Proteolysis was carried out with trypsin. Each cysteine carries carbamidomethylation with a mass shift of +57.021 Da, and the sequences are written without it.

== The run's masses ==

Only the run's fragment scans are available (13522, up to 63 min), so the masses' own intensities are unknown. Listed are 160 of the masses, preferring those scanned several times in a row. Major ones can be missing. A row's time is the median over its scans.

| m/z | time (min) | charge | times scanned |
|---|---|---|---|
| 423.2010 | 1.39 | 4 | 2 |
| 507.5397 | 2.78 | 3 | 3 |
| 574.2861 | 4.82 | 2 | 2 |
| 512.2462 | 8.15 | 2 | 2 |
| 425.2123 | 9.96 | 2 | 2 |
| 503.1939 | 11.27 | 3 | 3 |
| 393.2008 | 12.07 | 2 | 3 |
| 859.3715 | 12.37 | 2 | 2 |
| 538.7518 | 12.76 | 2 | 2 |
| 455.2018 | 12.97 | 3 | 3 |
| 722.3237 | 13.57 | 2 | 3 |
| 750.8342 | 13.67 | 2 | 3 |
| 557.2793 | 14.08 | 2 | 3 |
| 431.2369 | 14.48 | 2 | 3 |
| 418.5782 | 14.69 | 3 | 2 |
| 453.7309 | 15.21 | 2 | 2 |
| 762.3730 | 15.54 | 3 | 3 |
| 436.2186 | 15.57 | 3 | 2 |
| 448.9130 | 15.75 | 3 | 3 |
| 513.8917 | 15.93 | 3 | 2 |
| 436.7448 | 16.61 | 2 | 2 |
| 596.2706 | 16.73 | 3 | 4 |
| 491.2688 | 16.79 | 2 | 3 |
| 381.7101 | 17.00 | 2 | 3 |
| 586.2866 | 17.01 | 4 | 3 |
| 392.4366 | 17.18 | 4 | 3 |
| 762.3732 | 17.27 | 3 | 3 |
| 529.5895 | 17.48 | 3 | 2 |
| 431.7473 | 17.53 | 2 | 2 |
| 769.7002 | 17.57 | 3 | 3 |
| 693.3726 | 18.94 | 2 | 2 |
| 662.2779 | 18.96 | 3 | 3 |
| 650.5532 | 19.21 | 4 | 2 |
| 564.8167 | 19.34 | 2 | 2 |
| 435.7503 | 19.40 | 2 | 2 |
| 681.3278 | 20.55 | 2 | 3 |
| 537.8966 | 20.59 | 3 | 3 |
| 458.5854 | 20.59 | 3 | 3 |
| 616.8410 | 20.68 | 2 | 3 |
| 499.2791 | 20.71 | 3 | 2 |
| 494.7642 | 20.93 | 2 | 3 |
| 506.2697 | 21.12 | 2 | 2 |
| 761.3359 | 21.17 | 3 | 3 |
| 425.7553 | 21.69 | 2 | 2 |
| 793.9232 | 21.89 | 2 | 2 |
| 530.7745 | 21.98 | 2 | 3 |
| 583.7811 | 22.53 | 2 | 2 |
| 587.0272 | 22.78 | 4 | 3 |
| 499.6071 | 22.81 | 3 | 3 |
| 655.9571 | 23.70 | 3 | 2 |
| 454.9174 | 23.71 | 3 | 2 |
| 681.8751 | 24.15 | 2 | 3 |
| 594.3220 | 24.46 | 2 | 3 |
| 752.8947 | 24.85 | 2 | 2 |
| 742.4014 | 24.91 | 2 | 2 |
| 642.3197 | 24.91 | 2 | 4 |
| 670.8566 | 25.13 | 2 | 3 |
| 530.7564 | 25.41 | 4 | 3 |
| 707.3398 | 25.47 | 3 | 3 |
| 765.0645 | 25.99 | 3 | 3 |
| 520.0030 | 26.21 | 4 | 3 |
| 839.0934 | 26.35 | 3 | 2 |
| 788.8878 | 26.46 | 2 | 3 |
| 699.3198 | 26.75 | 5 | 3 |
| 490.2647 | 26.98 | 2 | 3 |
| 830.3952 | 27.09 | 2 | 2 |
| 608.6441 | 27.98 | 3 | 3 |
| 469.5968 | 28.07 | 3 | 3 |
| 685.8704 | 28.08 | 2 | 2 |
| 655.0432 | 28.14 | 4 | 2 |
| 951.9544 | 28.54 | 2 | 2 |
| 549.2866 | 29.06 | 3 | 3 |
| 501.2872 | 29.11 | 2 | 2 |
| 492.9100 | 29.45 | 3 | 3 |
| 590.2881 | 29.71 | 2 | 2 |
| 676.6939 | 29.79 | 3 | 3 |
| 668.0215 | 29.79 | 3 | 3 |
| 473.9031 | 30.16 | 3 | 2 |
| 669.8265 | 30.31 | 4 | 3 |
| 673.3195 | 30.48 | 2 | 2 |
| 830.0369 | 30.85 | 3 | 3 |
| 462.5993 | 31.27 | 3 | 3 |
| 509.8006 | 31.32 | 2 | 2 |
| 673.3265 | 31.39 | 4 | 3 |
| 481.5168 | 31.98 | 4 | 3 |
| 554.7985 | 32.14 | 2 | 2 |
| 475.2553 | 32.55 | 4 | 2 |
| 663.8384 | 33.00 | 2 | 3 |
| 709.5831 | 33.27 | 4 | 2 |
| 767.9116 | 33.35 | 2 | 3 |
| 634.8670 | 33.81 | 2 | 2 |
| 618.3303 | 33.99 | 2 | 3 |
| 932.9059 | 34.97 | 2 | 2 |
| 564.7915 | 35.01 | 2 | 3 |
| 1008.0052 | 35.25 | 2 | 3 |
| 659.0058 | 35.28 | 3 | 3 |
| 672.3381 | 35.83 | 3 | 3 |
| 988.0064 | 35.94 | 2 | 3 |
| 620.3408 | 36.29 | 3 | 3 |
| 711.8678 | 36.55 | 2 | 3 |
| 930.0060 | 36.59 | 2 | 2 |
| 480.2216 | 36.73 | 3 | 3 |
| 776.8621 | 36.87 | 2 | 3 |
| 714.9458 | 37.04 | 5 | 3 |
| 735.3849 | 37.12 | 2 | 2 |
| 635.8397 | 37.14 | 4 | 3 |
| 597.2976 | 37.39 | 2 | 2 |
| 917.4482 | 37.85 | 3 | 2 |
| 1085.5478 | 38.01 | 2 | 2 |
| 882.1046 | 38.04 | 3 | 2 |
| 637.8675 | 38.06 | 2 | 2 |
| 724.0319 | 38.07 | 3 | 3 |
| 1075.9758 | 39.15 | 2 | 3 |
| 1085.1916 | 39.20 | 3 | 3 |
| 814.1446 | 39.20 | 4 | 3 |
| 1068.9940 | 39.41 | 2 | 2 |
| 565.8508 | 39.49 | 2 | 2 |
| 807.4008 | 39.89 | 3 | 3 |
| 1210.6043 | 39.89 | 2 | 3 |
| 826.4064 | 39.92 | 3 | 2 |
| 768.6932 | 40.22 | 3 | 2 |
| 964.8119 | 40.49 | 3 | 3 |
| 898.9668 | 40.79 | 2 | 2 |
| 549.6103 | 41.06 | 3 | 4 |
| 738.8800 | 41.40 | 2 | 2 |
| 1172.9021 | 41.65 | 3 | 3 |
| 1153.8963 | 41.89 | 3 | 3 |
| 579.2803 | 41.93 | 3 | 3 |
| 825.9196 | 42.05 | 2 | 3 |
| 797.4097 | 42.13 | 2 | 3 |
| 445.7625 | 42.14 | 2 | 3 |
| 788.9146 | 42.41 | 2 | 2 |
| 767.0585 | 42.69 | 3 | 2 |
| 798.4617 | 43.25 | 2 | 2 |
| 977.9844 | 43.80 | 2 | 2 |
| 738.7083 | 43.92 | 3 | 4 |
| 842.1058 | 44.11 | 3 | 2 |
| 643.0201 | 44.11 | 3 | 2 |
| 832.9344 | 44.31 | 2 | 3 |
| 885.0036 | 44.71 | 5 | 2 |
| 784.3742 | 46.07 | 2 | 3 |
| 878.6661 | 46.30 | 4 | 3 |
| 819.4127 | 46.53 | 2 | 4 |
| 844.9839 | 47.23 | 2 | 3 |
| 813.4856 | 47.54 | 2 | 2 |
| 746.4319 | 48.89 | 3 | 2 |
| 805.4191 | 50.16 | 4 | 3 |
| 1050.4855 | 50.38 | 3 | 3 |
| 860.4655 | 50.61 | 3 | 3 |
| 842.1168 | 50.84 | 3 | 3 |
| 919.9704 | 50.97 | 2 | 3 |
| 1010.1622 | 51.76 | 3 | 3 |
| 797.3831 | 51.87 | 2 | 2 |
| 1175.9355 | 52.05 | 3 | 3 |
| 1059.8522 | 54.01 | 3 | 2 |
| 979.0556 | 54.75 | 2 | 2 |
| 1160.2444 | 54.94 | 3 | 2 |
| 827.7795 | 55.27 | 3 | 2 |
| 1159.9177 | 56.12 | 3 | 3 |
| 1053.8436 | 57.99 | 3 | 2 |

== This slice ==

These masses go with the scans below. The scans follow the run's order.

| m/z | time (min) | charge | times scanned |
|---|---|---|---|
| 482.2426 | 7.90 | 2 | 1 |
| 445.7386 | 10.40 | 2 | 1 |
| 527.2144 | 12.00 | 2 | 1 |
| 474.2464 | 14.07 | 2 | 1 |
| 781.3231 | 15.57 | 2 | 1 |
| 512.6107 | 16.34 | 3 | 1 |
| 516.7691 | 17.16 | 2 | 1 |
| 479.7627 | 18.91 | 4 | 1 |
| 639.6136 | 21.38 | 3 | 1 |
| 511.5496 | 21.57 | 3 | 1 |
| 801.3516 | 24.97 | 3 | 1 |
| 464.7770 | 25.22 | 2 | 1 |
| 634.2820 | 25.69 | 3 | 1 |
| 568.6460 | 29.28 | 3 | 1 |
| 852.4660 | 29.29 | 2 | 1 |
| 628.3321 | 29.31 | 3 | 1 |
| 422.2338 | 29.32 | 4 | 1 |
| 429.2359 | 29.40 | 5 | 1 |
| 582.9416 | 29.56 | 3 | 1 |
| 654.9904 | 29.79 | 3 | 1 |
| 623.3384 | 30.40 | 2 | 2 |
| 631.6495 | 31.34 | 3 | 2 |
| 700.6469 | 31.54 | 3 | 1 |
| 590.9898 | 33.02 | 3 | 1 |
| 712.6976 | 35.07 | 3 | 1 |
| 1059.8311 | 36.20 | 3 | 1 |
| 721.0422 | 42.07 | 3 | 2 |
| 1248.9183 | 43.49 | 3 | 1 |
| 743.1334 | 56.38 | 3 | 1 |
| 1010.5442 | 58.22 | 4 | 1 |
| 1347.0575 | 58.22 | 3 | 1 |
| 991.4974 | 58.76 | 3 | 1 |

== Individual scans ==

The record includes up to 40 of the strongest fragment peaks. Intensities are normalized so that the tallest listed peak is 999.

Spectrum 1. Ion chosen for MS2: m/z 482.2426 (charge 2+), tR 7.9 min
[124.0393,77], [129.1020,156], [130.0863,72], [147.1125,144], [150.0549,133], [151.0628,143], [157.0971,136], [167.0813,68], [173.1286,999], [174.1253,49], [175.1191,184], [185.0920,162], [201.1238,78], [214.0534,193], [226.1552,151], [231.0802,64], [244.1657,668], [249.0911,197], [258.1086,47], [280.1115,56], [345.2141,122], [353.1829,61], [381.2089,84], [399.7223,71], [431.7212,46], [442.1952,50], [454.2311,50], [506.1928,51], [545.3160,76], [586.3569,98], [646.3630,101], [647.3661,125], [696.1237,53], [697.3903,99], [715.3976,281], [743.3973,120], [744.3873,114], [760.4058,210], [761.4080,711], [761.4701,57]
Marked peaks:
147.1125 y1 +K
244.1657 y2 +P
345.2141 y3 +T
586.3569 y5 +QL
715.3976 y6 +E
431.7212 y7²⁺ +M(ox)
249.0911 b2 +TM(ox)
506.1928 b4 +EQ
129.1020 y1-H2O
130.0863 y1-NH3
226.1552 y2-H2O
697.3903 y6-H2O
399.7223 y7-CH4SO²⁺
185.0920 b2-CH4SO
231.0802 b2-H2O
442.1952 b4-CH4SO
Peptide candidates:
1) TM(ox)EQLTPK, probability 99%

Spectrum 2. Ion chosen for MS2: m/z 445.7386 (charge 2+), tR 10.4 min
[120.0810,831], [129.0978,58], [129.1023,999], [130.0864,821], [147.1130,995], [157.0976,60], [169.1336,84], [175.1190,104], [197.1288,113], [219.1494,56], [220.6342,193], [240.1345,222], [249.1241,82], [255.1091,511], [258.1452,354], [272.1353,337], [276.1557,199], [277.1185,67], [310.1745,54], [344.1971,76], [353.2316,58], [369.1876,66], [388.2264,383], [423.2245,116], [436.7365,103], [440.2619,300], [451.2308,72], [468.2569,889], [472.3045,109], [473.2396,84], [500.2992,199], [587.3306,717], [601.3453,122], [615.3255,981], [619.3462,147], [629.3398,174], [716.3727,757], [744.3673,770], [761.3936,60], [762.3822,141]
Marked peaks:
147.1130 y1 +K
276.1557 y2 +E
423.2245 y3 +F
619.3462 y5 +PV
310.1745 y5²⁺
388.2264 y6²⁺ +R
272.1353 b2 +DR
369.1876 b3 +P
468.2569 b4 +V
615.3255 b5 +F
744.3673 b6 +E
129.1023 y1-H2O
130.0864 y1-NH3
258.1452 y2-H2O
255.1091 b2-NH3
451.2308 b4-NH3
440.2619 a4
587.3306 a5
716.3727 a6
436.7365 prec-H2O²⁺
169.1336 internal PV-CO
197.1288 internal PV
249.1241 internal FE-CO
277.1185 internal FE
344.1971 internal PVF
353.2316 internal RPV
473.2396 internal PVFE
500.2992 internal RPVF
120.0810 imm(F)
Peptide candidates:
1) DRPVFEK, probability 99%

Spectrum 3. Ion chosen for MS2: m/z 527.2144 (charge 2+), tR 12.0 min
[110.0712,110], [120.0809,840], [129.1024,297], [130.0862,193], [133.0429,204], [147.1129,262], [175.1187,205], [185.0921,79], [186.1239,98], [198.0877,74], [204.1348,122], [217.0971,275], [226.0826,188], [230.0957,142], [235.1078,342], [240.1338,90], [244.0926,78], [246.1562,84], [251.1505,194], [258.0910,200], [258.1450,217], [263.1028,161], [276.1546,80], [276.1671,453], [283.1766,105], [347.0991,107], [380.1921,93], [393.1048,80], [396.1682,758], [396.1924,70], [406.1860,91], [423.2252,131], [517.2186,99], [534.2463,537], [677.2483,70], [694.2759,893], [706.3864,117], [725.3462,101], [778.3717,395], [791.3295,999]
Marked peaks:
175.1187 y1 +R
246.1562 y2 +A
406.1860 y3 +C
534.2463 y4 +Q
694.2759 y5 +C
791.3295 y6 +P
396.1682 y6²⁺
263.1028 b2 +FD
517.2186 y4-NH3
677.2483 y5-NH3
235.1078 a2
230.0957 internal PC-CO
258.0910 internal PC
120.0809 imm(F)
133.0429 imm(C(cam))
Peptide candidates:
1) FDPCQCAR, probability 99%

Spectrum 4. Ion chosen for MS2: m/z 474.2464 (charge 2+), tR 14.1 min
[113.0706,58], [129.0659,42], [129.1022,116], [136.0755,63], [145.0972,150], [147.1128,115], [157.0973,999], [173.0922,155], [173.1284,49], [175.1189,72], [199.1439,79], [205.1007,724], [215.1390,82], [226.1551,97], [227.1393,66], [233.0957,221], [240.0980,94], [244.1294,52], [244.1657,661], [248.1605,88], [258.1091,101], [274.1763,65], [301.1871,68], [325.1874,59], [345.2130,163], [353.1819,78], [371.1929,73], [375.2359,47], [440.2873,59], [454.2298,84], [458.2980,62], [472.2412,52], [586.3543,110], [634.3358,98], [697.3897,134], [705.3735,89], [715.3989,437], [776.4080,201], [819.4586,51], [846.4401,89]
Relative to scan 1, the neutral mass is about 15.99 Da lighter. Shared peaks include scan 1's y1, y2, y3, y5 and y6. Shifted by that mass: scan 1's b2 to 233.0957.
Marked peaks:
147.1128 y1 +K
244.1657 y2 +P
345.2130 y3 +T
458.2980 y4 +L
586.3543 y5 +Q
715.3989 y6 +E
846.4401 y7 +M
233.0957 b2 +TM
129.1022 y1-H2O
226.1551 y2-H2O
227.1393 y2-NH3
440.2873 y4-H2O
697.3897 y6-H2O
205.1007 a2
215.1390 internal LT
240.0980 internal EQ-H2O
258.1091 internal EQ
353.1819 internal EQL-H2O
371.1929 internal EQL
472.2412 internal EQLT
Peptide candidates:
1) TMEQLTPK, probability 99%
Looks chimeric with: TAAACVLSR/2 at m/z 474.75, with b2 173.0922, y1 175.1189, b3 244.1294, y3 375.2359, y5 634.3358, y6 705.3735, y7 776.4080

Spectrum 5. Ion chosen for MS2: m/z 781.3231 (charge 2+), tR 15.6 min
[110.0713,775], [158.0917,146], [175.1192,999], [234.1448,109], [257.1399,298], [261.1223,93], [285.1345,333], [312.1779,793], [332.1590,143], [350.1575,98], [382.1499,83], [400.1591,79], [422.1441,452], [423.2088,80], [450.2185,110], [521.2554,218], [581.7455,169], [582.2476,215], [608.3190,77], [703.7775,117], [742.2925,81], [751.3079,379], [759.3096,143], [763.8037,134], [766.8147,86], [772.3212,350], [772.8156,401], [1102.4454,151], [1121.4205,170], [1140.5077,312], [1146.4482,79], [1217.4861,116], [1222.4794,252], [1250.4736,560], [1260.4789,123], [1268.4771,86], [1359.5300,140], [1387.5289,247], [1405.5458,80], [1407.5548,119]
Marked peaks:
175.1192 y1 +R
312.1779 y2 +H
1140.5077 y10
285.1345 b2 +HF
422.1441 b3 +D(na)
1121.4205 b10
1250.4736 b11 +E
1387.5289 b12 +H
158.0917 y1-NH3
423.2088 y3-H2O
1260.4789 y11-NH3
1407.5548 y12-NH3
257.1399 a2
1222.4794 a11
1359.5300 a12
772.3212 prec-H2O²⁺
772.8156 prec-NH3²⁺
110.0713 imm(H)
Peptide candidates:
1) HFDGSYSTFGEHR and a sodium ion in place of a proton (+21.982 Da), position not fixed by the fragments, probability 40%

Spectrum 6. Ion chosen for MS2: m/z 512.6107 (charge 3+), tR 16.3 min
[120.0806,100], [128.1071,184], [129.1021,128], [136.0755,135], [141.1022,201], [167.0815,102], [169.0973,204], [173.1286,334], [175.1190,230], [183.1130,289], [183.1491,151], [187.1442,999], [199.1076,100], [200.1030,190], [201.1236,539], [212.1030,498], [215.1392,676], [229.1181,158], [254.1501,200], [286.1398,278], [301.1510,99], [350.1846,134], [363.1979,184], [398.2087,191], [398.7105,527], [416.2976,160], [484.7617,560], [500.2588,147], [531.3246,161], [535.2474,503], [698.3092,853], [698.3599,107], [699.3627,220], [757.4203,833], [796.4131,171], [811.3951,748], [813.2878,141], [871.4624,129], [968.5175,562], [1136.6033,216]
Marked peaks:
175.1190 y1 +R
416.2976 y3 +LK
531.3246 y4 +D
757.4203 y6 +PE
871.4624 y7 +N
968.5175 y8 +P
484.7617 y8²⁺
1136.6033 y10 +PA
201.1236 b2 +VT
183.1130 b2-H2O
254.1501 b3-H2O
173.1286 a2
301.1510 internal TAQ
Peptide candidates:
1) VTAQPAPNPEDLKR, probability 99%

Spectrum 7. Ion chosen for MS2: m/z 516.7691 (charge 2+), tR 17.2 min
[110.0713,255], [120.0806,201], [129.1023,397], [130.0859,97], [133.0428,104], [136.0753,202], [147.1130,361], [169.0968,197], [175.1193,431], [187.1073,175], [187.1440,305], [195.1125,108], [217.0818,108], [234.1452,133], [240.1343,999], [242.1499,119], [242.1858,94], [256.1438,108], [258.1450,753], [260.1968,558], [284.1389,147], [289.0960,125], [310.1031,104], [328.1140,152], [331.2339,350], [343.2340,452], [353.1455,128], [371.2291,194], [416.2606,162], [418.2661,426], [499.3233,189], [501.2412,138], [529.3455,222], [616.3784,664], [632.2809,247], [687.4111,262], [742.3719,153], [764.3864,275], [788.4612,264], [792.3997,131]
Marked peaks:
175.1193 y1 +R
416.2606 y3 +QI
529.3455 y4 +L
616.3784 y5 +S
687.4111 y6 +A
788.4612 y7 +T
328.1140 b3-H2O
217.0818 a2
Peptide candidates:
1) EDTASLQIR, probability 99%

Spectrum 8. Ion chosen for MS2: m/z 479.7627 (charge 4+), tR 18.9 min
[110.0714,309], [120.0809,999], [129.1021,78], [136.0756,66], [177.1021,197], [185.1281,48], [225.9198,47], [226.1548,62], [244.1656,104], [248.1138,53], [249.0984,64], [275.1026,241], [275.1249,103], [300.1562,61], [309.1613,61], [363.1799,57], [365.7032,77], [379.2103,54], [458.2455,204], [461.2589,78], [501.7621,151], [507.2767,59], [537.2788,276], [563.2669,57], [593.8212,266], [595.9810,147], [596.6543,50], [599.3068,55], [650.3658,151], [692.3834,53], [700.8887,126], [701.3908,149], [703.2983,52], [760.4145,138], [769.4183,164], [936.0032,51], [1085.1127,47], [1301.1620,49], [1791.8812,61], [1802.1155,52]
Marked peaks:
363.1799 y3 +MGR
563.2669 y5 +AE
458.2455 y8²⁺ +PVR
501.7621 y9²⁺ +S
537.2788 y10²⁺ +A
593.8212 y11²⁺ +L
650.3658 y12²⁺ +L
700.8887 y13²⁺ +T
769.4183 y14²⁺ +H
379.2103 b3 +IQH
309.1613 b5²⁺ +HT
365.7032 b6²⁺ +L
692.3834 y13-NH3²⁺
760.4145 y14-H2O²⁺
599.3068 b5-H2O
300.1562 b5-H2O²⁺
185.1281 internal LA
275.1249 internal HH
110.0714 imm(H)
701.3908 y13²⁺+i
Peptide candidates:
1) IQHHTLLASPVRAEMGR, probability 99%

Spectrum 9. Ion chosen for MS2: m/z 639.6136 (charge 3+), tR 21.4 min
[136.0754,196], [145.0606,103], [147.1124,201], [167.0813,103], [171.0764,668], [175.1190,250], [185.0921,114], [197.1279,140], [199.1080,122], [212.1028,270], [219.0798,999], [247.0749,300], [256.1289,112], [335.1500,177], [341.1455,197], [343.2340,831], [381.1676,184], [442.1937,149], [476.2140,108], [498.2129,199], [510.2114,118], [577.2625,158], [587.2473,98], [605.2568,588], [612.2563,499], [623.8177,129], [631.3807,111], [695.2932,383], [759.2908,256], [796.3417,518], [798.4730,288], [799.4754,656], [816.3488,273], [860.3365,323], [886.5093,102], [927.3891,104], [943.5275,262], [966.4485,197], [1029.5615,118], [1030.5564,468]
Marked peaks:
175.1190 y1 +R
335.1500 y2 +C
498.2129 y3 +Y
612.2563 y4 +N
759.2908 y5 +M(ox)
860.3365 y6 +T
199.1080 b2 +TP
442.1937 b4 +EN
605.2568 b5 +Y
816.3488 b7 +PN
695.2932 y5-CH4SO
796.3417 y6-CH4SO
966.4485 y8-CH4SO
587.2473 b5-H2O
927.3891 b9-NH3
577.2625 a5
341.1455 internal PEN
476.2140 internal LTM(ox)N
136.0754 imm(Y)
Peptide candidates:
1) TPENYPNAGLTM(ox)NYCR, probability 99%

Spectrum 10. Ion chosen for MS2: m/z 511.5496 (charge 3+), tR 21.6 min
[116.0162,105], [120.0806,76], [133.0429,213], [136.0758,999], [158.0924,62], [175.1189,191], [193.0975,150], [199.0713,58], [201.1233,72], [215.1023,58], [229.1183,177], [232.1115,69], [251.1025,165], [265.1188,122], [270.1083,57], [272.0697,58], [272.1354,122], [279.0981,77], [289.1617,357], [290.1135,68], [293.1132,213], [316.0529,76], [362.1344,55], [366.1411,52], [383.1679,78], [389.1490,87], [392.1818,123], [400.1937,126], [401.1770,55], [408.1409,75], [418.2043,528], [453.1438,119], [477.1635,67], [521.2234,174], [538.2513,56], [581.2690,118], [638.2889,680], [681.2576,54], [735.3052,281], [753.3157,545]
Marked peaks:
175.1189 y1 +R
289.1617 y2 +N
418.2043 y3 +E
581.2690 y4 +Y
638.2889 y5 +G
753.3157 y6 +D
229.1183 b2 +LD
392.1818 b3 +Y
521.2234 b4 +E
681.2576 b5 +C
158.0924 y1-NH3
272.1354 y2-NH3
400.1937 y3-H2O
401.1770 y3-NH3
735.3052 y6-H2O
201.1233 a2
215.1023 internal VD
251.1025 internal DY-CO
265.1188 internal YE-CO
279.0981 internal DY
293.1132 internal YE
389.1490 internal ECV
408.1409 internal DYE
453.1438 internal YEC
133.0429 imm(C(cam))
136.0758 imm(Y)
Peptide candidates:
1) LDYECVDGYENR, probability 99%

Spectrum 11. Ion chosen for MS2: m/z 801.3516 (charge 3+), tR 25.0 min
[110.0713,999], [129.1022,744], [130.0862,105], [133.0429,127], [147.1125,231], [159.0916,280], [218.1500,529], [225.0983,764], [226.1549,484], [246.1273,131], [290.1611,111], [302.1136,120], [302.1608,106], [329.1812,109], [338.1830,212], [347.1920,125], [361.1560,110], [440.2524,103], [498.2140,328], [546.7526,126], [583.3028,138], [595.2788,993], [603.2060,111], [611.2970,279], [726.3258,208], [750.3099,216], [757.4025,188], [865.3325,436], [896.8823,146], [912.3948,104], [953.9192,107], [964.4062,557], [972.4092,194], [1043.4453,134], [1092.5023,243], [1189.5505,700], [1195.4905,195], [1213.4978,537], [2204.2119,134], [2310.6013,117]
Marked peaks:
147.1125 y1 +K
218.1500 y2 +A
347.1920 y3 +E
750.3099 y6 +CNE
865.3325 y7 +D
964.4062 y8 +V
1092.5023 y9 +K
546.7526 y9²⁺
1189.5505 y10 +P
595.2788 y10²⁺
225.0983 b2 +HS
338.1830 b3 +I
498.2140 b4 +C
611.2970 b5 +I
726.3258 b6 +N(deam)
912.3948 b8 +GE
1213.4978 b10 +WD
129.1022 y1-H2O
130.0862 y1-NH3
329.1812 y3-H2O
1195.4905 b10-H2O
583.3028 a5
226.1549 internal PK
302.1136 internal WD
361.1560 internal SIC
440.2524 internal DPKV
110.0713 imm(H)
133.0429 imm(C(cam))
159.0916 imm(W)
Peptide candidates:
1) HSICIN(deam)GEWDPKVDCNEEAK, probability 99%

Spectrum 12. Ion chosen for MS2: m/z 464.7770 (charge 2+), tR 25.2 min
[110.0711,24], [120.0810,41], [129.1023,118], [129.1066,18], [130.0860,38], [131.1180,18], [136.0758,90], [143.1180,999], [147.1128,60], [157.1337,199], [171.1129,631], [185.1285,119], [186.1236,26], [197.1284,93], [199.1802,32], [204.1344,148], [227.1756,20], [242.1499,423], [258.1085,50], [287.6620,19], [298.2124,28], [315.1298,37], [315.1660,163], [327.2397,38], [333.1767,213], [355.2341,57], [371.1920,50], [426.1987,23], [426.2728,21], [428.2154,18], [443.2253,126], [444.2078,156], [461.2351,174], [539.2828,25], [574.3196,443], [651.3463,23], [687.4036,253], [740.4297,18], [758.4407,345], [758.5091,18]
Marked peaks:
147.1128 y1 +K
204.1344 y2 +G
333.1767 y3 +E
461.2351 y4 +Q
574.3196 y5 +L
287.6620 y5²⁺
687.4036 y6 +L
758.4407 y7 +A
171.1129 b2 +GL
242.1499 b3 +A
355.2341 b4 +L
129.1023 y1-H2O
130.0860 y1-NH3
186.1236 y2-H2O
315.1660 y3-H2O
443.2253 y4-H2O
444.2078 y4-NH3
740.4297 y7-H2O
143.1180 a2
327.2397 a4
157.1337 internal LA-CO
185.1285 internal LA
199.1802 internal LL-CO
227.1756 internal LL
258.1085 internal QE
298.2124 internal LAL
315.1298 internal QEG
371.1920 internal LQE
426.2728 internal ALLQ
428.2154 internal LQEG
Peptide candidates:
1) GLALLQEGK, probability 99%

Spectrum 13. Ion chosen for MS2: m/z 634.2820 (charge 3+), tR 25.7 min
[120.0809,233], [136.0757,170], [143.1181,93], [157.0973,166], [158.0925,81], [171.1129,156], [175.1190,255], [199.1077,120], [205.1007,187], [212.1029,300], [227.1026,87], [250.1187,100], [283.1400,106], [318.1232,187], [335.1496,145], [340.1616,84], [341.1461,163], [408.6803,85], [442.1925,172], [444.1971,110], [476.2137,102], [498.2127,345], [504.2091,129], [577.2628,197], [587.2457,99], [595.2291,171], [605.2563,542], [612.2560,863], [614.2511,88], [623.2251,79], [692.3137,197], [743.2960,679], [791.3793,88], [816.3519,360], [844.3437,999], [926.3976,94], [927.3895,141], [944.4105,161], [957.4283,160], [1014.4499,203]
Against scan 9, the neutral mass is about 15.99 Da lighter. Recurring here: that scan's b2, b4, b5, b7, y1, y2, y3 and y4. Moved by the same mass: that scan's y5 to 743.2960, y6 to 844.3437.
Marked peaks:
175.1190 y1 +R
335.1496 y2 +C
498.2127 y3 +Y
612.2560 y4 +N
743.2960 y5 +M
844.3437 y6 +T
957.4283 y7 +L
1014.4499 y8 +G
199.1077 b2 +TP
442.1925 b4 +EN
605.2563 b5 +Y
816.3519 b7 +PN
944.4105 b9 +AG
158.0925 y1-NH3
318.1232 y2-NH3
595.2291 y4-NH3
587.2457 b5-H2O
926.3976 b9-H2O
927.3895 b9-NH3
171.1129 a2
577.2628 a5
212.1029 internal PN
227.1026 internal PE
283.1400 internal PNA
340.1616 internal PNAG
341.1461 internal PEN
504.2091 internal PENY
136.0757 imm(Y)
Peptide candidates:
1) TPENYPNAGLTMNYCR, probability 98%

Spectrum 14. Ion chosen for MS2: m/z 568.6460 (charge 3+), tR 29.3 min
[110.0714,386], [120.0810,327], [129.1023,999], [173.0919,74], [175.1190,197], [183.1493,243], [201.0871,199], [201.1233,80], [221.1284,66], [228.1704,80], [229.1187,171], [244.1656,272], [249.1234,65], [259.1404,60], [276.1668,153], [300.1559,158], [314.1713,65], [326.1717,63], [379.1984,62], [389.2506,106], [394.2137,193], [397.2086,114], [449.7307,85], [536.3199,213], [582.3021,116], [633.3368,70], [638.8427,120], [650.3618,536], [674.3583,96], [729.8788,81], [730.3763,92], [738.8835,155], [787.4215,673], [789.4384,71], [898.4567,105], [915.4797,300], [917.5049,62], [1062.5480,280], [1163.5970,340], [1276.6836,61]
Marked peaks:
175.1190 y1 +R
276.1668 y2 +T
389.2506 y3 +L
536.3199 y4 +F
650.3618 y5 +N
787.4215 y6 +H
394.2137 y6²⁺
915.4797 y7 +Q
1062.5480 y8 +F
1163.5970 y9 +T
582.3021 y9²⁺
1276.6836 y10 +L
638.8427 y10²⁺
674.3583 y11²⁺ +A
738.8835 y12²⁺ +E
228.1704 b2 +KV
917.5049 b8
259.1404 y2-NH3
633.3368 y5-NH3
898.4567 y7-NH3
449.7307 y7-NH3²⁺
729.8788 y12-H2O²⁺
730.3763 y12-NH3²⁺
173.0919 internal EA-CO
201.0871 internal EA
201.1233 internal VE-CO
221.1284 internal TF-CO
229.1187 internal VE
249.1234 internal TF
300.1559 internal VEA
314.1713 internal EAL
110.0714 imm(H)
120.0810 imm(F)
Peptide candidates:
1) KVEALTFQHNFLTR, probability 99%

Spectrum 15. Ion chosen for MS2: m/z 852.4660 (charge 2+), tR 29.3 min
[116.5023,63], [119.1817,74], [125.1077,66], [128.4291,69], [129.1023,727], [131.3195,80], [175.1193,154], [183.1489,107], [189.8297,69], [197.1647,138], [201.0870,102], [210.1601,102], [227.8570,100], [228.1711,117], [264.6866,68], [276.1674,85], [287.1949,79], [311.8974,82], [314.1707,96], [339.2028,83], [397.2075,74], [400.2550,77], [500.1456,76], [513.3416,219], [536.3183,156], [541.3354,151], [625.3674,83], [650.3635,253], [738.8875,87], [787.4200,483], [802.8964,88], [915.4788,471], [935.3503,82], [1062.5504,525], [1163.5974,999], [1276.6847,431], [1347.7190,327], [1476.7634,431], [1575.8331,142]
The same neutral mass as scan 14, at another charge and at about the same time. Recurring here: scan 14's y4, y5, y6, y7, y8, y9, y10 and y12²⁺.
Marked peaks:
175.1193 y1 +R
276.1674 y2 +T
536.3183 y4 +FL
650.3635 y5 +N
787.4200 y6 +H
915.4788 y7 +Q
1062.5504 y8 +F
1163.5974 y9 +T
1276.6847 y10 +L
1347.7190 y11 +A
1476.7634 y12 +E
738.8875 y12²⁺
1575.8331 y13 +V
228.1711 b2 +KV
541.3354 b5 +EAL
210.1601 b2-H2O
339.2028 b3-H2O
513.3416 a5
201.0870 internal EA
314.1707 internal EAL
Peptide candidates:
1) KVEALTFQHNFLTR, probability 99%

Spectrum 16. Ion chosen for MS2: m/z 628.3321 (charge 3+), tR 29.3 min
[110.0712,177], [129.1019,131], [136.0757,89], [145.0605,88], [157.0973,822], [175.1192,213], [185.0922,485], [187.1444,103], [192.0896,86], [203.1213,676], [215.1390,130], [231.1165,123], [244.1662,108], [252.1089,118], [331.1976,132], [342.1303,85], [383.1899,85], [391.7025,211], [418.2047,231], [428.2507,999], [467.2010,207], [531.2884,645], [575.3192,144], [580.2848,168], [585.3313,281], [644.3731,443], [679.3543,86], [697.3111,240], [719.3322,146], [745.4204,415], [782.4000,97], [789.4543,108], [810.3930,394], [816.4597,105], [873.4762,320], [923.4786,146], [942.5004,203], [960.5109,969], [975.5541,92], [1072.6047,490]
Marked peaks:
175.1192 y1 +R
418.2047 y3 +NE
531.2884 y4 +I
644.3731 y5 +L
745.4204 y6 +T
816.4597 y7 +A
873.4762 y8 +G
960.5109 y9 +S
231.1165 b2 +MV
697.3111 b6
810.3930 b7 +L
923.4786 b8 +I
942.5004 y9-H2O
585.3313 y11-NH3²⁺
203.1213 a2
782.4000 a7
145.0605 internal SG
187.1444 internal TL-CO
215.1390 internal TL
252.1089 internal HN
428.2507 internal NLIS
467.2010 internal SQHN
110.0712 imm(H)
Peptide candidates:
1) MVSQHNLISGATLINER, probability 99%

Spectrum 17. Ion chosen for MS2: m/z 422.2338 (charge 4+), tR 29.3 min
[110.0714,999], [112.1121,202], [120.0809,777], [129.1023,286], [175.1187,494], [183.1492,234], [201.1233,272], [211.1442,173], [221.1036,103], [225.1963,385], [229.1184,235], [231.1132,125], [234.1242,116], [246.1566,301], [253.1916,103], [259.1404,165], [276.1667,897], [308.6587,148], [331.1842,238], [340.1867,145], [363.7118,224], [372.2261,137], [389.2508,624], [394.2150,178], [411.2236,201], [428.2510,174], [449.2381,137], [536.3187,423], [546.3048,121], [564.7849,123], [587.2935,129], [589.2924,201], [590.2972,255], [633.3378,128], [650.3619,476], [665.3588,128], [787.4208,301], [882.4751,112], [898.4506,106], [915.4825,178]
Relative to scan 14, the neutral mass is about 18.01 Da lighter. Recurring here: scan 14's y1, y2, y3, y4, y5, y6, y6²⁺ and y7. Moved by the same mass, divided by the ion's charge: scan 14's y11²⁺ to 665.3588.
Marked peaks:
175.1187 y1 +R
276.1667 y2 +T
389.2508 y3 +L
536.3187 y4 +F
650.3619 y5 +N
787.4208 y6 +H
394.2150 y6²⁺
915.4825 y7 +Q
665.3588 y11²⁺
428.2510 b4
259.1404 y2-NH3
372.2261 y3-NH3
633.3378 y5-NH3
898.4506 y7-NH3
449.2381 y7-H2O²⁺
564.7849 y9-NH3²⁺
211.1442 b2-NH3
340.1867 b3-NH3
411.2236 b4-NH3
882.4751 b8-NH3
201.1233 internal VE-CO
229.1184 internal VE
231.1132 internal T(-h2o)F
110.0714 imm(H)
120.0809 imm(F)
Peptide candidates:
1) KVEALT(-h2o)FQHNFLTR, probability 85%

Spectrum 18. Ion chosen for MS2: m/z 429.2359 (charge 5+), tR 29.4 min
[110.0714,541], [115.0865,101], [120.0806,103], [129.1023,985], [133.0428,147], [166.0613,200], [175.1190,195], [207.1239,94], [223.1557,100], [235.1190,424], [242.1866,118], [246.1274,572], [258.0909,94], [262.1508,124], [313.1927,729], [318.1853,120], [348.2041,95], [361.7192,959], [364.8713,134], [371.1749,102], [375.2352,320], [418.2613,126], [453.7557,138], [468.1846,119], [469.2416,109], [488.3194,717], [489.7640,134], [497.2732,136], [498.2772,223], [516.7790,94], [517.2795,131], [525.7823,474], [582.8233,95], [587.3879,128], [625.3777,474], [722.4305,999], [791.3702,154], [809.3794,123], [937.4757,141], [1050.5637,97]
Marked peaks:
175.1190 y1 +R
262.1508 y2 +S
375.2352 y3 +L
488.3194 y4 +L
625.3777 y5 +H
313.1927 y5²⁺
722.4305 y6 +P
361.7192 y6²⁺
418.2613 y7²⁺ +L
498.2772 y8²⁺ +C
364.8713 y9³⁺ +P
242.1866 b2 +LK
453.7557 b8²⁺
497.2732 b9²⁺ +S
1050.5637 b10 +G
525.7823 b10²⁺
489.7640 y8-NH3²⁺
516.7790 b10-H2O²⁺
207.1239 internal PH-CO
235.1190 internal PH
258.0909 internal PC
348.2041 internal LPH
371.1749 internal PCL
110.0714 imm(H)
133.0428 imm(C(cam))
Peptide candidates:
1) LKEVLHADSGPCLPHLLSR, probability 98%

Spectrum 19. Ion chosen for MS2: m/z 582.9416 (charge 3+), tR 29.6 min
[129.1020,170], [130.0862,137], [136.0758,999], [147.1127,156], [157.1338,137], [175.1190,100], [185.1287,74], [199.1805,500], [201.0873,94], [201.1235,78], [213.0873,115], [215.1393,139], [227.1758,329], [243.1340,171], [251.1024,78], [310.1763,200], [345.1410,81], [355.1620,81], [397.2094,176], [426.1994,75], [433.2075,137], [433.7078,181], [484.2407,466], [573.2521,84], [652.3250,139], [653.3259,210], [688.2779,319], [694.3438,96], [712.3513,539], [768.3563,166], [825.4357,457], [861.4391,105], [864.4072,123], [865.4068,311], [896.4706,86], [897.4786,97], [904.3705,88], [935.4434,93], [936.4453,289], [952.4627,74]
Marked peaks:
147.1127 y1 +K
310.1763 y2 +Y
397.2094 y3 +S
484.2407 y4 +S
712.3513 y6 +EV
825.4357 y7 +L
896.4706 y8 +A
573.2521 b6
688.2779 b7 +D
130.0862 y1-NH3
694.3438 y6-H2O
355.1620 b4-H2O
426.1994 b5-H2O
904.3705 b9-H2O
129.1020 a2
157.1338 internal AL-CO
185.1287 internal AL
201.0873 internal EA
215.1393 internal LE-CO
243.1340 internal LE
251.1024 internal SY
345.1410 internal GSEA
136.0758 imm(Y)
897.4786 y8+i
Peptide candidates:
1) VGSEAEDYALEVSSYK, probability 99%

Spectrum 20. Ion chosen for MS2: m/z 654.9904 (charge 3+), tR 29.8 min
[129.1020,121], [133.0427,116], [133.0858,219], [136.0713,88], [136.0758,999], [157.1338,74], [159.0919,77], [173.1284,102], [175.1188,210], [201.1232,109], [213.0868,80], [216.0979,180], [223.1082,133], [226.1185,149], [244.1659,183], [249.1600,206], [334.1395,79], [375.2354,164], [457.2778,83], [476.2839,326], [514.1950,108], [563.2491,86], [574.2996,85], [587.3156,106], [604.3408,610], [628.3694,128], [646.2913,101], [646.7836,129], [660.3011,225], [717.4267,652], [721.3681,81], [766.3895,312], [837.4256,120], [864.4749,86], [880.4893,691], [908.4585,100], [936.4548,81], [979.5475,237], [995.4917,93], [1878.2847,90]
Marked peaks:
175.1188 y1 +R
375.2354 y3 +SL
476.2839 y4 +T
604.3408 y5 +Q
717.4267 y6 +I
880.4893 y7 +Y
979.5475 y8 +V
721.3681 y13²⁺
587.3156 y5-NH3
334.1395 b3-H2O
223.1082 a2
173.1284 internal VT-CO
201.1232 internal VT
133.0427 imm(C(cam))
136.0758 imm(Y)
Peptide candidates:
1) YSTAVTGSGCVYIQTSLR, probability 90%

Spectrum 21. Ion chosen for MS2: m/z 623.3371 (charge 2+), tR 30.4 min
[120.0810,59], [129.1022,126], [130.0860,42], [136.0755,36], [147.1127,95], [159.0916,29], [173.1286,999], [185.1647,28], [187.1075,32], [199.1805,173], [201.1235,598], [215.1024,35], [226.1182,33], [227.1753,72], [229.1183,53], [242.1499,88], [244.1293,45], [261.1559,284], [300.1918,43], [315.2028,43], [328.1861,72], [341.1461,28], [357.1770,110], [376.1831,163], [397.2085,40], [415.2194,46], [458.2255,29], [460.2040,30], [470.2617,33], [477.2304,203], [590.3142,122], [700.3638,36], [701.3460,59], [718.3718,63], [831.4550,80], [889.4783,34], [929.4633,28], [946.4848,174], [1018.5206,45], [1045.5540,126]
Marked peaks:
147.1127 y1 +K
261.1559 y2 +N
376.1831 y3 +N(deam)
477.2304 y4 +T
590.3142 y5 +L
718.3718 y6 +Q
831.4550 y7 +L
946.4848 y8 +D
1045.5540 y9 +V
201.1235 b2 +SL
300.1918 b3 +V
415.2194 b4 +D
129.1022 y1-H2O
130.0860 y1-NH3
244.1293 y2-NH3
460.2040 y4-NH3
700.3638 y6-H2O
701.3460 y6-NH3
929.4633 y8-NH3
397.2085 b4-H2O
173.1286 a2
187.1075 internal VD-CO
215.1024 internal VD
229.1183 internal DL
242.1499 internal LQ
328.1861 internal LVD
357.1770 internal DLQ
458.2255 internal QLTN(deam)
470.2617 internal DLQL
Peptide candidates:
1) SLVDLQLTN(deam)NK, probability 95%

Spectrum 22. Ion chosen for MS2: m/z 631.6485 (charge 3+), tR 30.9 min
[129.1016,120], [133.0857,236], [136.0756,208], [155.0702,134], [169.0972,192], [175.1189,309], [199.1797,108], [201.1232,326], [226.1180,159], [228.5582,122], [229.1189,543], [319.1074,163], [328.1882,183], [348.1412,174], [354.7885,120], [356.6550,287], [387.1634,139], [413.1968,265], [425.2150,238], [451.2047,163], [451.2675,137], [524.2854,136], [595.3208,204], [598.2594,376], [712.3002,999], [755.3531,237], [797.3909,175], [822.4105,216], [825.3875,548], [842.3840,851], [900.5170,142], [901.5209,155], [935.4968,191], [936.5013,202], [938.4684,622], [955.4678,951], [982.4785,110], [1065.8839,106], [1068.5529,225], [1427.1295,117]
Marked peaks:
175.1189 y1 +R
425.2150 y3 +SY
524.2854 y4 +V
595.3208 y5 +A
755.3531 y6 +C
842.3840 y7 +S
955.4678 y8 +I
1068.5529 y9 +L
387.1634 b3 +DRD
598.2594 b5 +PN
712.3002 b6 +N
356.6550 b6²⁺
825.3875 b7 +L
413.1968 b7²⁺
938.4684 b8 +L
348.1412 b6-NH3²⁺
797.3909 a7
201.1232 internal IS
319.1074 internal SCA
136.0756 imm(Y)
Peptide candidates:
1) DRDPNNLLISCAVSYR, probability 99%
Looks chimeric with: DLVIQNEYLR/2 at m/z 631.84, with b2 229.1189, b3 328.1882, y3 451.2675, y6 822.4105, y7 935.4968

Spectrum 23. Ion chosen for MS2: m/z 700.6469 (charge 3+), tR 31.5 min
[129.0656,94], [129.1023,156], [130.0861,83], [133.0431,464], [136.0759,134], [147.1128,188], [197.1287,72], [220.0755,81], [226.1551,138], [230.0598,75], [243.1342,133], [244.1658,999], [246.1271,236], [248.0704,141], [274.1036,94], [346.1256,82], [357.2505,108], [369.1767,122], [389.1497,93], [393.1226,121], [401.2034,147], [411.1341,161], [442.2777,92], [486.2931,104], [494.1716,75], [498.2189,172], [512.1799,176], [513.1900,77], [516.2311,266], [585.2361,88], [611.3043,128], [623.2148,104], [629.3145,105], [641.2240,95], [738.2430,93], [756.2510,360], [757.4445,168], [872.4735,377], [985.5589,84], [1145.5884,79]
Marked peaks:
147.1128 y1 +K
244.1658 y2 +P
357.2505 y3 +I
486.2931 y4 +E
757.4445 y7 +GTI
872.4735 y8 +D
985.5589 y9 +I
1145.5884 y10 +C
248.0704 b2 +CS
411.1341 b3 +Y
512.1799 b4 +T
641.2240 b5 +E
756.2510 b6 +D
129.1023 y1-H2O
130.0861 y1-NH3
226.1551 y2-H2O
230.0598 b2-H2O
393.1226 b3-H2O
494.1716 b4-H2O
623.2148 b5-H2O
738.2430 b6-H2O
133.0431 a1
220.0755 a2
243.1342 internal IE
274.1036 internal DGT
346.1256 internal TED
389.1497 internal CID
401.2034 internal GTIE
136.0759 imm(Y)
Peptide candidates:
1) CSYTEDAQCIDGTIEIPK, probability 99%

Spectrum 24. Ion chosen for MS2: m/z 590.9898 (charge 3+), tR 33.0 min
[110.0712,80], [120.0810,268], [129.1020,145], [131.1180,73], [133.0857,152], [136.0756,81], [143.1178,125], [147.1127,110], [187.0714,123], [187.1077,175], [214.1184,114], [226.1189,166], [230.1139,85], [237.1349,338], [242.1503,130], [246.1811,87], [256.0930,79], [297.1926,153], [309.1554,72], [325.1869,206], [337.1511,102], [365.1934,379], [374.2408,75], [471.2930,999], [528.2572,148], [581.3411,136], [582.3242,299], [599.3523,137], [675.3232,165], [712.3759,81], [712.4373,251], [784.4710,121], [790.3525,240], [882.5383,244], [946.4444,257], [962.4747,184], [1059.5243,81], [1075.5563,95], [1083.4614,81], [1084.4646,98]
Marked peaks:
147.1127 y1 +K
246.1811 y2 +V
374.2408 y4 +GA
471.2930 y5 +P
599.3523 y6 +Q
712.4373 y7 +I
882.5383 y9 +GL
237.1349 b2 +VH
365.1934 b3 +Q
528.2572 b4 +Y
675.3232 b5 +F
790.3525 b6 +N(deam)
946.4444 b8 +VG
1059.5243 b9 +L
129.1020 y1-H2O
582.3242 y6-NH3
226.1189 internal QP
242.1503 internal IQ
325.1869 internal PGAV
110.0712 imm(H)
120.0810 imm(F)
136.0756 imm(Y)
Peptide candidates:
1) VHQYFN(deam)VGLIQPGAVK, probability 99%

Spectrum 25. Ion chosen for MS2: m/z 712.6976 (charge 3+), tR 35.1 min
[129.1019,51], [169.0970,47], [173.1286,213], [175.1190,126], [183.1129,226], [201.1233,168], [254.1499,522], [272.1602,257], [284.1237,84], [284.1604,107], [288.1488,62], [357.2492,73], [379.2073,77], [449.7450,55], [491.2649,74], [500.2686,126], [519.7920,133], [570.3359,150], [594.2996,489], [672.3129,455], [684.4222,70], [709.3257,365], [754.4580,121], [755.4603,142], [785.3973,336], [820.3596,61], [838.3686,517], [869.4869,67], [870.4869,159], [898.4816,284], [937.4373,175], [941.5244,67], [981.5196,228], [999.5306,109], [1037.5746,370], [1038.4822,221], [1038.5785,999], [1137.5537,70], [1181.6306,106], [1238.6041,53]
Marked peaks:
175.1190 y1 +R
379.2073 y3 +GF
594.2996 y5 +SQ
709.3257 y6 +N(deam)
838.3686 y7 +E
937.4373 y8 +V
1038.4822 y9 +T
1137.5537 y10 +V
1238.6041 y11 +T
288.1488 b2 +MR
672.3129 b6
785.3973 b7 +I
898.4816 b8 +L
449.7450 b8²⁺
999.5306 b9 +T
500.2686 b9²⁺
820.3596 y7-H2O
981.5196 b9-H2O
491.2649 b9-H2O²⁺
1181.6306 b11-H2O
870.4869 a8
169.0970 internal PA
173.1286 internal TV-CO
183.1129 internal TV-H2O
201.1233 internal TV
Peptide candidates:
1) MRPATDILTVTVEN(deam)SQGFR, probability 99%

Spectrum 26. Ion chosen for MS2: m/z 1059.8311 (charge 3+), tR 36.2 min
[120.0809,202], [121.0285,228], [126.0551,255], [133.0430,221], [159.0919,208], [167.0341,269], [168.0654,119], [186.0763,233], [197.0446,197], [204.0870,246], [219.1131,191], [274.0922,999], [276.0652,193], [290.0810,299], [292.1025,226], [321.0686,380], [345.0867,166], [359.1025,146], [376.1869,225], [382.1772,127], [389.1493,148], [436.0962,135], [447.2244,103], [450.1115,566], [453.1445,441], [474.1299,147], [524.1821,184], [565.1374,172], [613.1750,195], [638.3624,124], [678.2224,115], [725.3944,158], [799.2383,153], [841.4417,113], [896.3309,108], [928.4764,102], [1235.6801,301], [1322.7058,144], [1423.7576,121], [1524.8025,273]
Marked peaks: no ion series assigned
Peptide candidates: not identified

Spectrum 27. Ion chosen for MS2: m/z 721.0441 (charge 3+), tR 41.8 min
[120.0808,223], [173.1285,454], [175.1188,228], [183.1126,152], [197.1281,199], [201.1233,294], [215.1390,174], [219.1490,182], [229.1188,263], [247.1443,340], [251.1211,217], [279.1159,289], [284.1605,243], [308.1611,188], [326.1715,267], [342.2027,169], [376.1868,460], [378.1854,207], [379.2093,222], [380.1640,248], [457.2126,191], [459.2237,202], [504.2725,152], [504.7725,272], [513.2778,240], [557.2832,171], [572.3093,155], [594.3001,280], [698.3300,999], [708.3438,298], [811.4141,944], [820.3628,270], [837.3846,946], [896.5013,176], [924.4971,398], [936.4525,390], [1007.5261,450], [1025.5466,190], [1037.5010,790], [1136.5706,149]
Compared with scan 25, the neutral mass is about 25.04 Da heavier. Shared peaks include that scan's y1, y3 and y5.
Marked peaks:
175.1188 y1 +R
379.2093 y3 +GF
594.3001 y5 +SQ
708.3438 y6 +N
837.3846 y7 +E
936.4525 y8 +V
1037.5010 y9 +T
1136.5706 y10 +V
698.3300 b6
811.4141 b7 +I
924.4971 b8 +L
1025.5466 b9 +T
513.2778 b9²⁺
820.3628 y7-NH3
1007.5261 b9-H2O
504.2725 b9-H2O²⁺
896.5013 a8
173.1285 internal TV-CO
183.1126 internal TV-H2O
197.1281 internal LT-H2O
201.1233 internal TV
215.1390 internal LT
229.1188 internal DI
342.2027 internal DIL
120.0808 imm(F)
Peptide candidates:
1) (+26)-MRPATDILTVTVENSQGFR, probability 60%

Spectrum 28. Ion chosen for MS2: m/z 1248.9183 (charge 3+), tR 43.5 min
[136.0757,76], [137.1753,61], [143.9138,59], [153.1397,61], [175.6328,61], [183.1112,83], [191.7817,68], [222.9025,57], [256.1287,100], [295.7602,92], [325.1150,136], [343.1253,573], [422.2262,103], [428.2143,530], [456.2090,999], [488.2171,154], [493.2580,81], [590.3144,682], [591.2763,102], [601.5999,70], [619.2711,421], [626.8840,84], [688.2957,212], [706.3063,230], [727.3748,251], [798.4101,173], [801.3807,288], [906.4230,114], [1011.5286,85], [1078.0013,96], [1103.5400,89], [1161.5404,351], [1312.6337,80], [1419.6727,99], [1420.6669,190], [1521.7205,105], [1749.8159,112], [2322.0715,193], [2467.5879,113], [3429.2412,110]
Marked peaks:
422.2262 y4
493.2580 y5 +A
590.3144 y6 +P
727.3748 y7 +H
798.4101 y8 +A
1011.5286 y10 +NV
1419.6727 y13 +FTC
1749.8159 y16 +TQT
2322.0715 y22
1161.5404 y22²⁺
343.1253 b4
456.2090 b5 +L
619.2711 b6 +Y
706.3063 b7 +S
906.4230 b9 +LS
325.1150 b4-H2O
688.2957 b7-H2O
801.3807 b8-H2O
428.2143 a5
591.2763 a6
256.1287 internal PAS
136.0757 imm(Y)
Peptide candidates:
1) (pyro)-QSSGLYSLSSMVTVPASTSETQTFTCNVAHPASSTK, probability 90%

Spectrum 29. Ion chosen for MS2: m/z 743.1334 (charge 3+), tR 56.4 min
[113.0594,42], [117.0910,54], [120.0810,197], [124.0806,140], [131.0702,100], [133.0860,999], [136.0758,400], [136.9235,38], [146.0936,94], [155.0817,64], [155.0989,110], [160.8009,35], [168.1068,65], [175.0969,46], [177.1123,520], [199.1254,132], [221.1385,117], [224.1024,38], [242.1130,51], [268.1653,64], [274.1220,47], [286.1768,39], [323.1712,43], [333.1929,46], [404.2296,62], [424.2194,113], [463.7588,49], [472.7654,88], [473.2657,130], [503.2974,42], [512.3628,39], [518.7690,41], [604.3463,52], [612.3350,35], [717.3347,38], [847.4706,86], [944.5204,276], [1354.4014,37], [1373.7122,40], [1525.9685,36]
Marked peaks: no ion series assigned
Peptide candidates: unassigned
Part of the spectrum fits: ATLVCLISDFYPGSVTVAWK/3 at m/z 743.05, with b3 286.1768, y2 333.1929, y3 404.2296, y4 503.2974, y5 604.3463, y8 847.4706, y9 944.5204

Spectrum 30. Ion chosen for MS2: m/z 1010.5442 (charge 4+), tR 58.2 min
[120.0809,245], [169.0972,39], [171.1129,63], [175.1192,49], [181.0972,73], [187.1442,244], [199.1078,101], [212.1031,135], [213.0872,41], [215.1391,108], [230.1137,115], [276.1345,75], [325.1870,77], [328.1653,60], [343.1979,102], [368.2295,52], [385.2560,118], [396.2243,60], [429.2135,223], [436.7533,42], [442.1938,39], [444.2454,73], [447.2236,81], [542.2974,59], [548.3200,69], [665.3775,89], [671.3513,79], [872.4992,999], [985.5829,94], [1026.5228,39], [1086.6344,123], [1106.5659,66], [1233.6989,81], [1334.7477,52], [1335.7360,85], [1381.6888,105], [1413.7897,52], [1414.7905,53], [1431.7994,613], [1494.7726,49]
Marked peaks:
175.1192 y1 +R
385.2560 y3 +PL
548.3200 y4 +Y
872.4992 y7 +PNL
436.7533 y7²⁺
985.5829 y8 +I
1086.6344 y9 +T
1233.6989 y10 +F
1334.7477 y11 +T
1431.7994 y12 +P
215.1391 b2 +TI
343.1979 b3 +Q
444.2454 b4 +T
368.2295 y3-NH3
1413.7897 y12-H2O
325.1870 b3-H2O
187.1442 a2
169.0972 internal PA
171.1129 internal LG
181.0972 internal TP-H2O
199.1078 internal TP
212.1031 internal PN
230.1137 internal QT
276.1345 internal FQ
396.2243 internal PALN
442.1938 internal PSQE
447.2236 internal PTFT
665.3775 internal PLGFHL
671.3513 internal PALNFQ
120.0809 imm(F)
1414.7905 y12-H2O+i
Peptide candidates:
1) TIQTPALNFQPLGFHLPSQEFQIPTFTIPNLYPLR, probability 90%

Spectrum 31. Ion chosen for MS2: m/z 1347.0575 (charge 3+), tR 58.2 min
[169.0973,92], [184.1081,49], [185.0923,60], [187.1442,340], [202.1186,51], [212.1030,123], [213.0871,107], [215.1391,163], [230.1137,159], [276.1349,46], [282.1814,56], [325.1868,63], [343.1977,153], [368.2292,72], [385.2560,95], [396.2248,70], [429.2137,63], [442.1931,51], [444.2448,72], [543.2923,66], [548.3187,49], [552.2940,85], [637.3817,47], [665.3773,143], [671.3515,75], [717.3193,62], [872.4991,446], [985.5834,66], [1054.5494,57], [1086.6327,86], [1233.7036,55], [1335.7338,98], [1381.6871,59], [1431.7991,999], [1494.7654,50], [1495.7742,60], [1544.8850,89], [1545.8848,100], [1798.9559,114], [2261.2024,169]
The same neutral mass as scan 30, in a different charge state and at about the same time. The peaks in common include that scan's b4, y3, y4, y7, y8, y9, y10 and y12.
Marked peaks:
385.2560 y3 +PLR
548.3187 y4 +Y
872.4991 y7 +PNL
985.5834 y8 +I
1086.6327 y9 +T
1233.7036 y10 +F
1431.7991 y12 +PT
1544.8850 y13 +I
2261.2024 y19
215.1391 b2 +TI
343.1977 b3 +Q
444.2448 b4 +T
368.2292 y3-NH3
325.1868 b3-H2O
187.1442 a2
169.0973 internal PA
184.1081 internal PN-CO
185.0923 internal PS
202.1186 internal QT-CO
212.1030 internal PN
230.1137 internal QT
276.1349 internal FQ
282.1814 internal PAL
396.2248 internal PALN
442.1931 internal PSQE
543.2923 internal PALNF
552.2940 internal PLGFH
665.3773 internal PLGFHL
671.3515 internal PALNFQ
717.3193 internal PSQEFQ
1545.8848 y13+i
Peptide candidates:
1) TIQTPALNFQPLGFHLPSQEFQIPTFTIPNLYPLR, probability 90%

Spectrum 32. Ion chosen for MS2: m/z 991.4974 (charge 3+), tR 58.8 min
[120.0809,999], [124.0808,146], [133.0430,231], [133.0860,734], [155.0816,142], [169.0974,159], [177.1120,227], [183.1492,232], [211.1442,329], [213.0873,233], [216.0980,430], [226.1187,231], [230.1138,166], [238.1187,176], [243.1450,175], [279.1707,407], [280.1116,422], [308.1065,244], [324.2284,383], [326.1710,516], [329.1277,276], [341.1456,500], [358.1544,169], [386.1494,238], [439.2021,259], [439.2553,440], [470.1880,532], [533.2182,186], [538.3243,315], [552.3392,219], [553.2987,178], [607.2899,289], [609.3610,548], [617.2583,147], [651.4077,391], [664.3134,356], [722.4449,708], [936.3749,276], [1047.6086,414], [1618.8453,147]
Marked peaks:
279.1707 y2 +FL
439.2021 y3 +C
607.2899 y5 +PA
664.3134 y6 +G
211.1442 b2 +LP
324.2284 b3 +I
552.3392 b5 +ID
651.4077 b6 +V
722.4449 b7 +A
1047.6086 b10 +PLD
183.1492 a2
226.1187 internal GAP
326.1710 internal PLD
329.1277 internal PAC
341.1456 internal PDQ
386.1494 internal GPAC
439.2553 internal PIID
470.1880 internal PDQE
538.3243 internal PIIDV
553.2987 internal PLDVGA
609.3610 internal PIIDVA
617.2583 internal PDQEF
120.0809 imm(F)
133.0430 imm(C(cam))
Peptide candidates:
1) LPIIDVAPLDVGAPDQEFGFDVGPACFL, probability 90%

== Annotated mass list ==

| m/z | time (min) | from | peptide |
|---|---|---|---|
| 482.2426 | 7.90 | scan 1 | TM(ox)EQLTPK |
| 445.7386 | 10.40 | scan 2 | DRPVFEK |
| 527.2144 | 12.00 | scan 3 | FDPCQCAR |
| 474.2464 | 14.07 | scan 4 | TMEQLTPK |
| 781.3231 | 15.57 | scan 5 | HFDGSYSTFGEHR and a sodium ion in place of a proton (+21.982 Da), position not fixed by the fragments (only a guess) |
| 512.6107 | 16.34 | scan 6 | VTAQPAPNPEDLKR |
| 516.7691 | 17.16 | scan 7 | EDTASLQIR |
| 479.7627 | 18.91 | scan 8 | IQHHTLLASPVRAEMGR |
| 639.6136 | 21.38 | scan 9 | TPENYPNAGLTM(ox)NYCR |
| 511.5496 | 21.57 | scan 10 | LDYECVDGYENR |
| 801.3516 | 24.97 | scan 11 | HSICIN(deam)GEWDPKVDCNEEAK |
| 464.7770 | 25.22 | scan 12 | GLALLQEGK |
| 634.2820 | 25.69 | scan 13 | TPENYPNAGLTMNYCR |
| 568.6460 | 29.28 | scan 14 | KVEALTFQHNFLTR |
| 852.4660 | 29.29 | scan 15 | KVEALTFQHNFLTR |
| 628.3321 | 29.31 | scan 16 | MVSQHNLISGATLINER |
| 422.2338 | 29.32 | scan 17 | KVEALT(-h2o)FQHNFLTR |
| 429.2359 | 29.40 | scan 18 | LKEVLHADSGPCLPHLLSR |
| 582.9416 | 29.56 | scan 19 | VGSEAEDYALEVSSYK |
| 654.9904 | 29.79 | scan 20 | YSTAVTGSGCVYIQTSLR |
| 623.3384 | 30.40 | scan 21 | SLVDLQLTN(deam)NK |
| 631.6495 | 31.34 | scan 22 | DRDPNNLLISCAVSYR |
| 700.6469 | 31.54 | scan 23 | CSYTEDAQCIDGTIEIPK |
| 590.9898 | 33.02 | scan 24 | VHQYFN(deam)VGLIQPGAVK |
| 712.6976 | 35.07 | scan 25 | MRPATDILTVTVEN(deam)SQGFR |
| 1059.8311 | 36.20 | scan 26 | no label |
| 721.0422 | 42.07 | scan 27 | (+26)-MRPATDILTVTVENSQGFR (uncertain) |
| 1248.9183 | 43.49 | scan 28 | (pyro)-QSSGLYSLSSMVTVPASTSETQTFTCNVAHPASSTK |
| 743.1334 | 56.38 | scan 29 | no label |
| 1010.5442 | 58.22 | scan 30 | TIQTPALNFQPLGFHLPSQEFQIPTFTIPNLYPLR |
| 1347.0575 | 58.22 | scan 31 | TIQTPALNFQPLGFHLPSQEFQIPTFTIPNLYPLR |
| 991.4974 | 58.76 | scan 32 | LPIIDVAPLDVGAPDQEFGFDVGPACFL |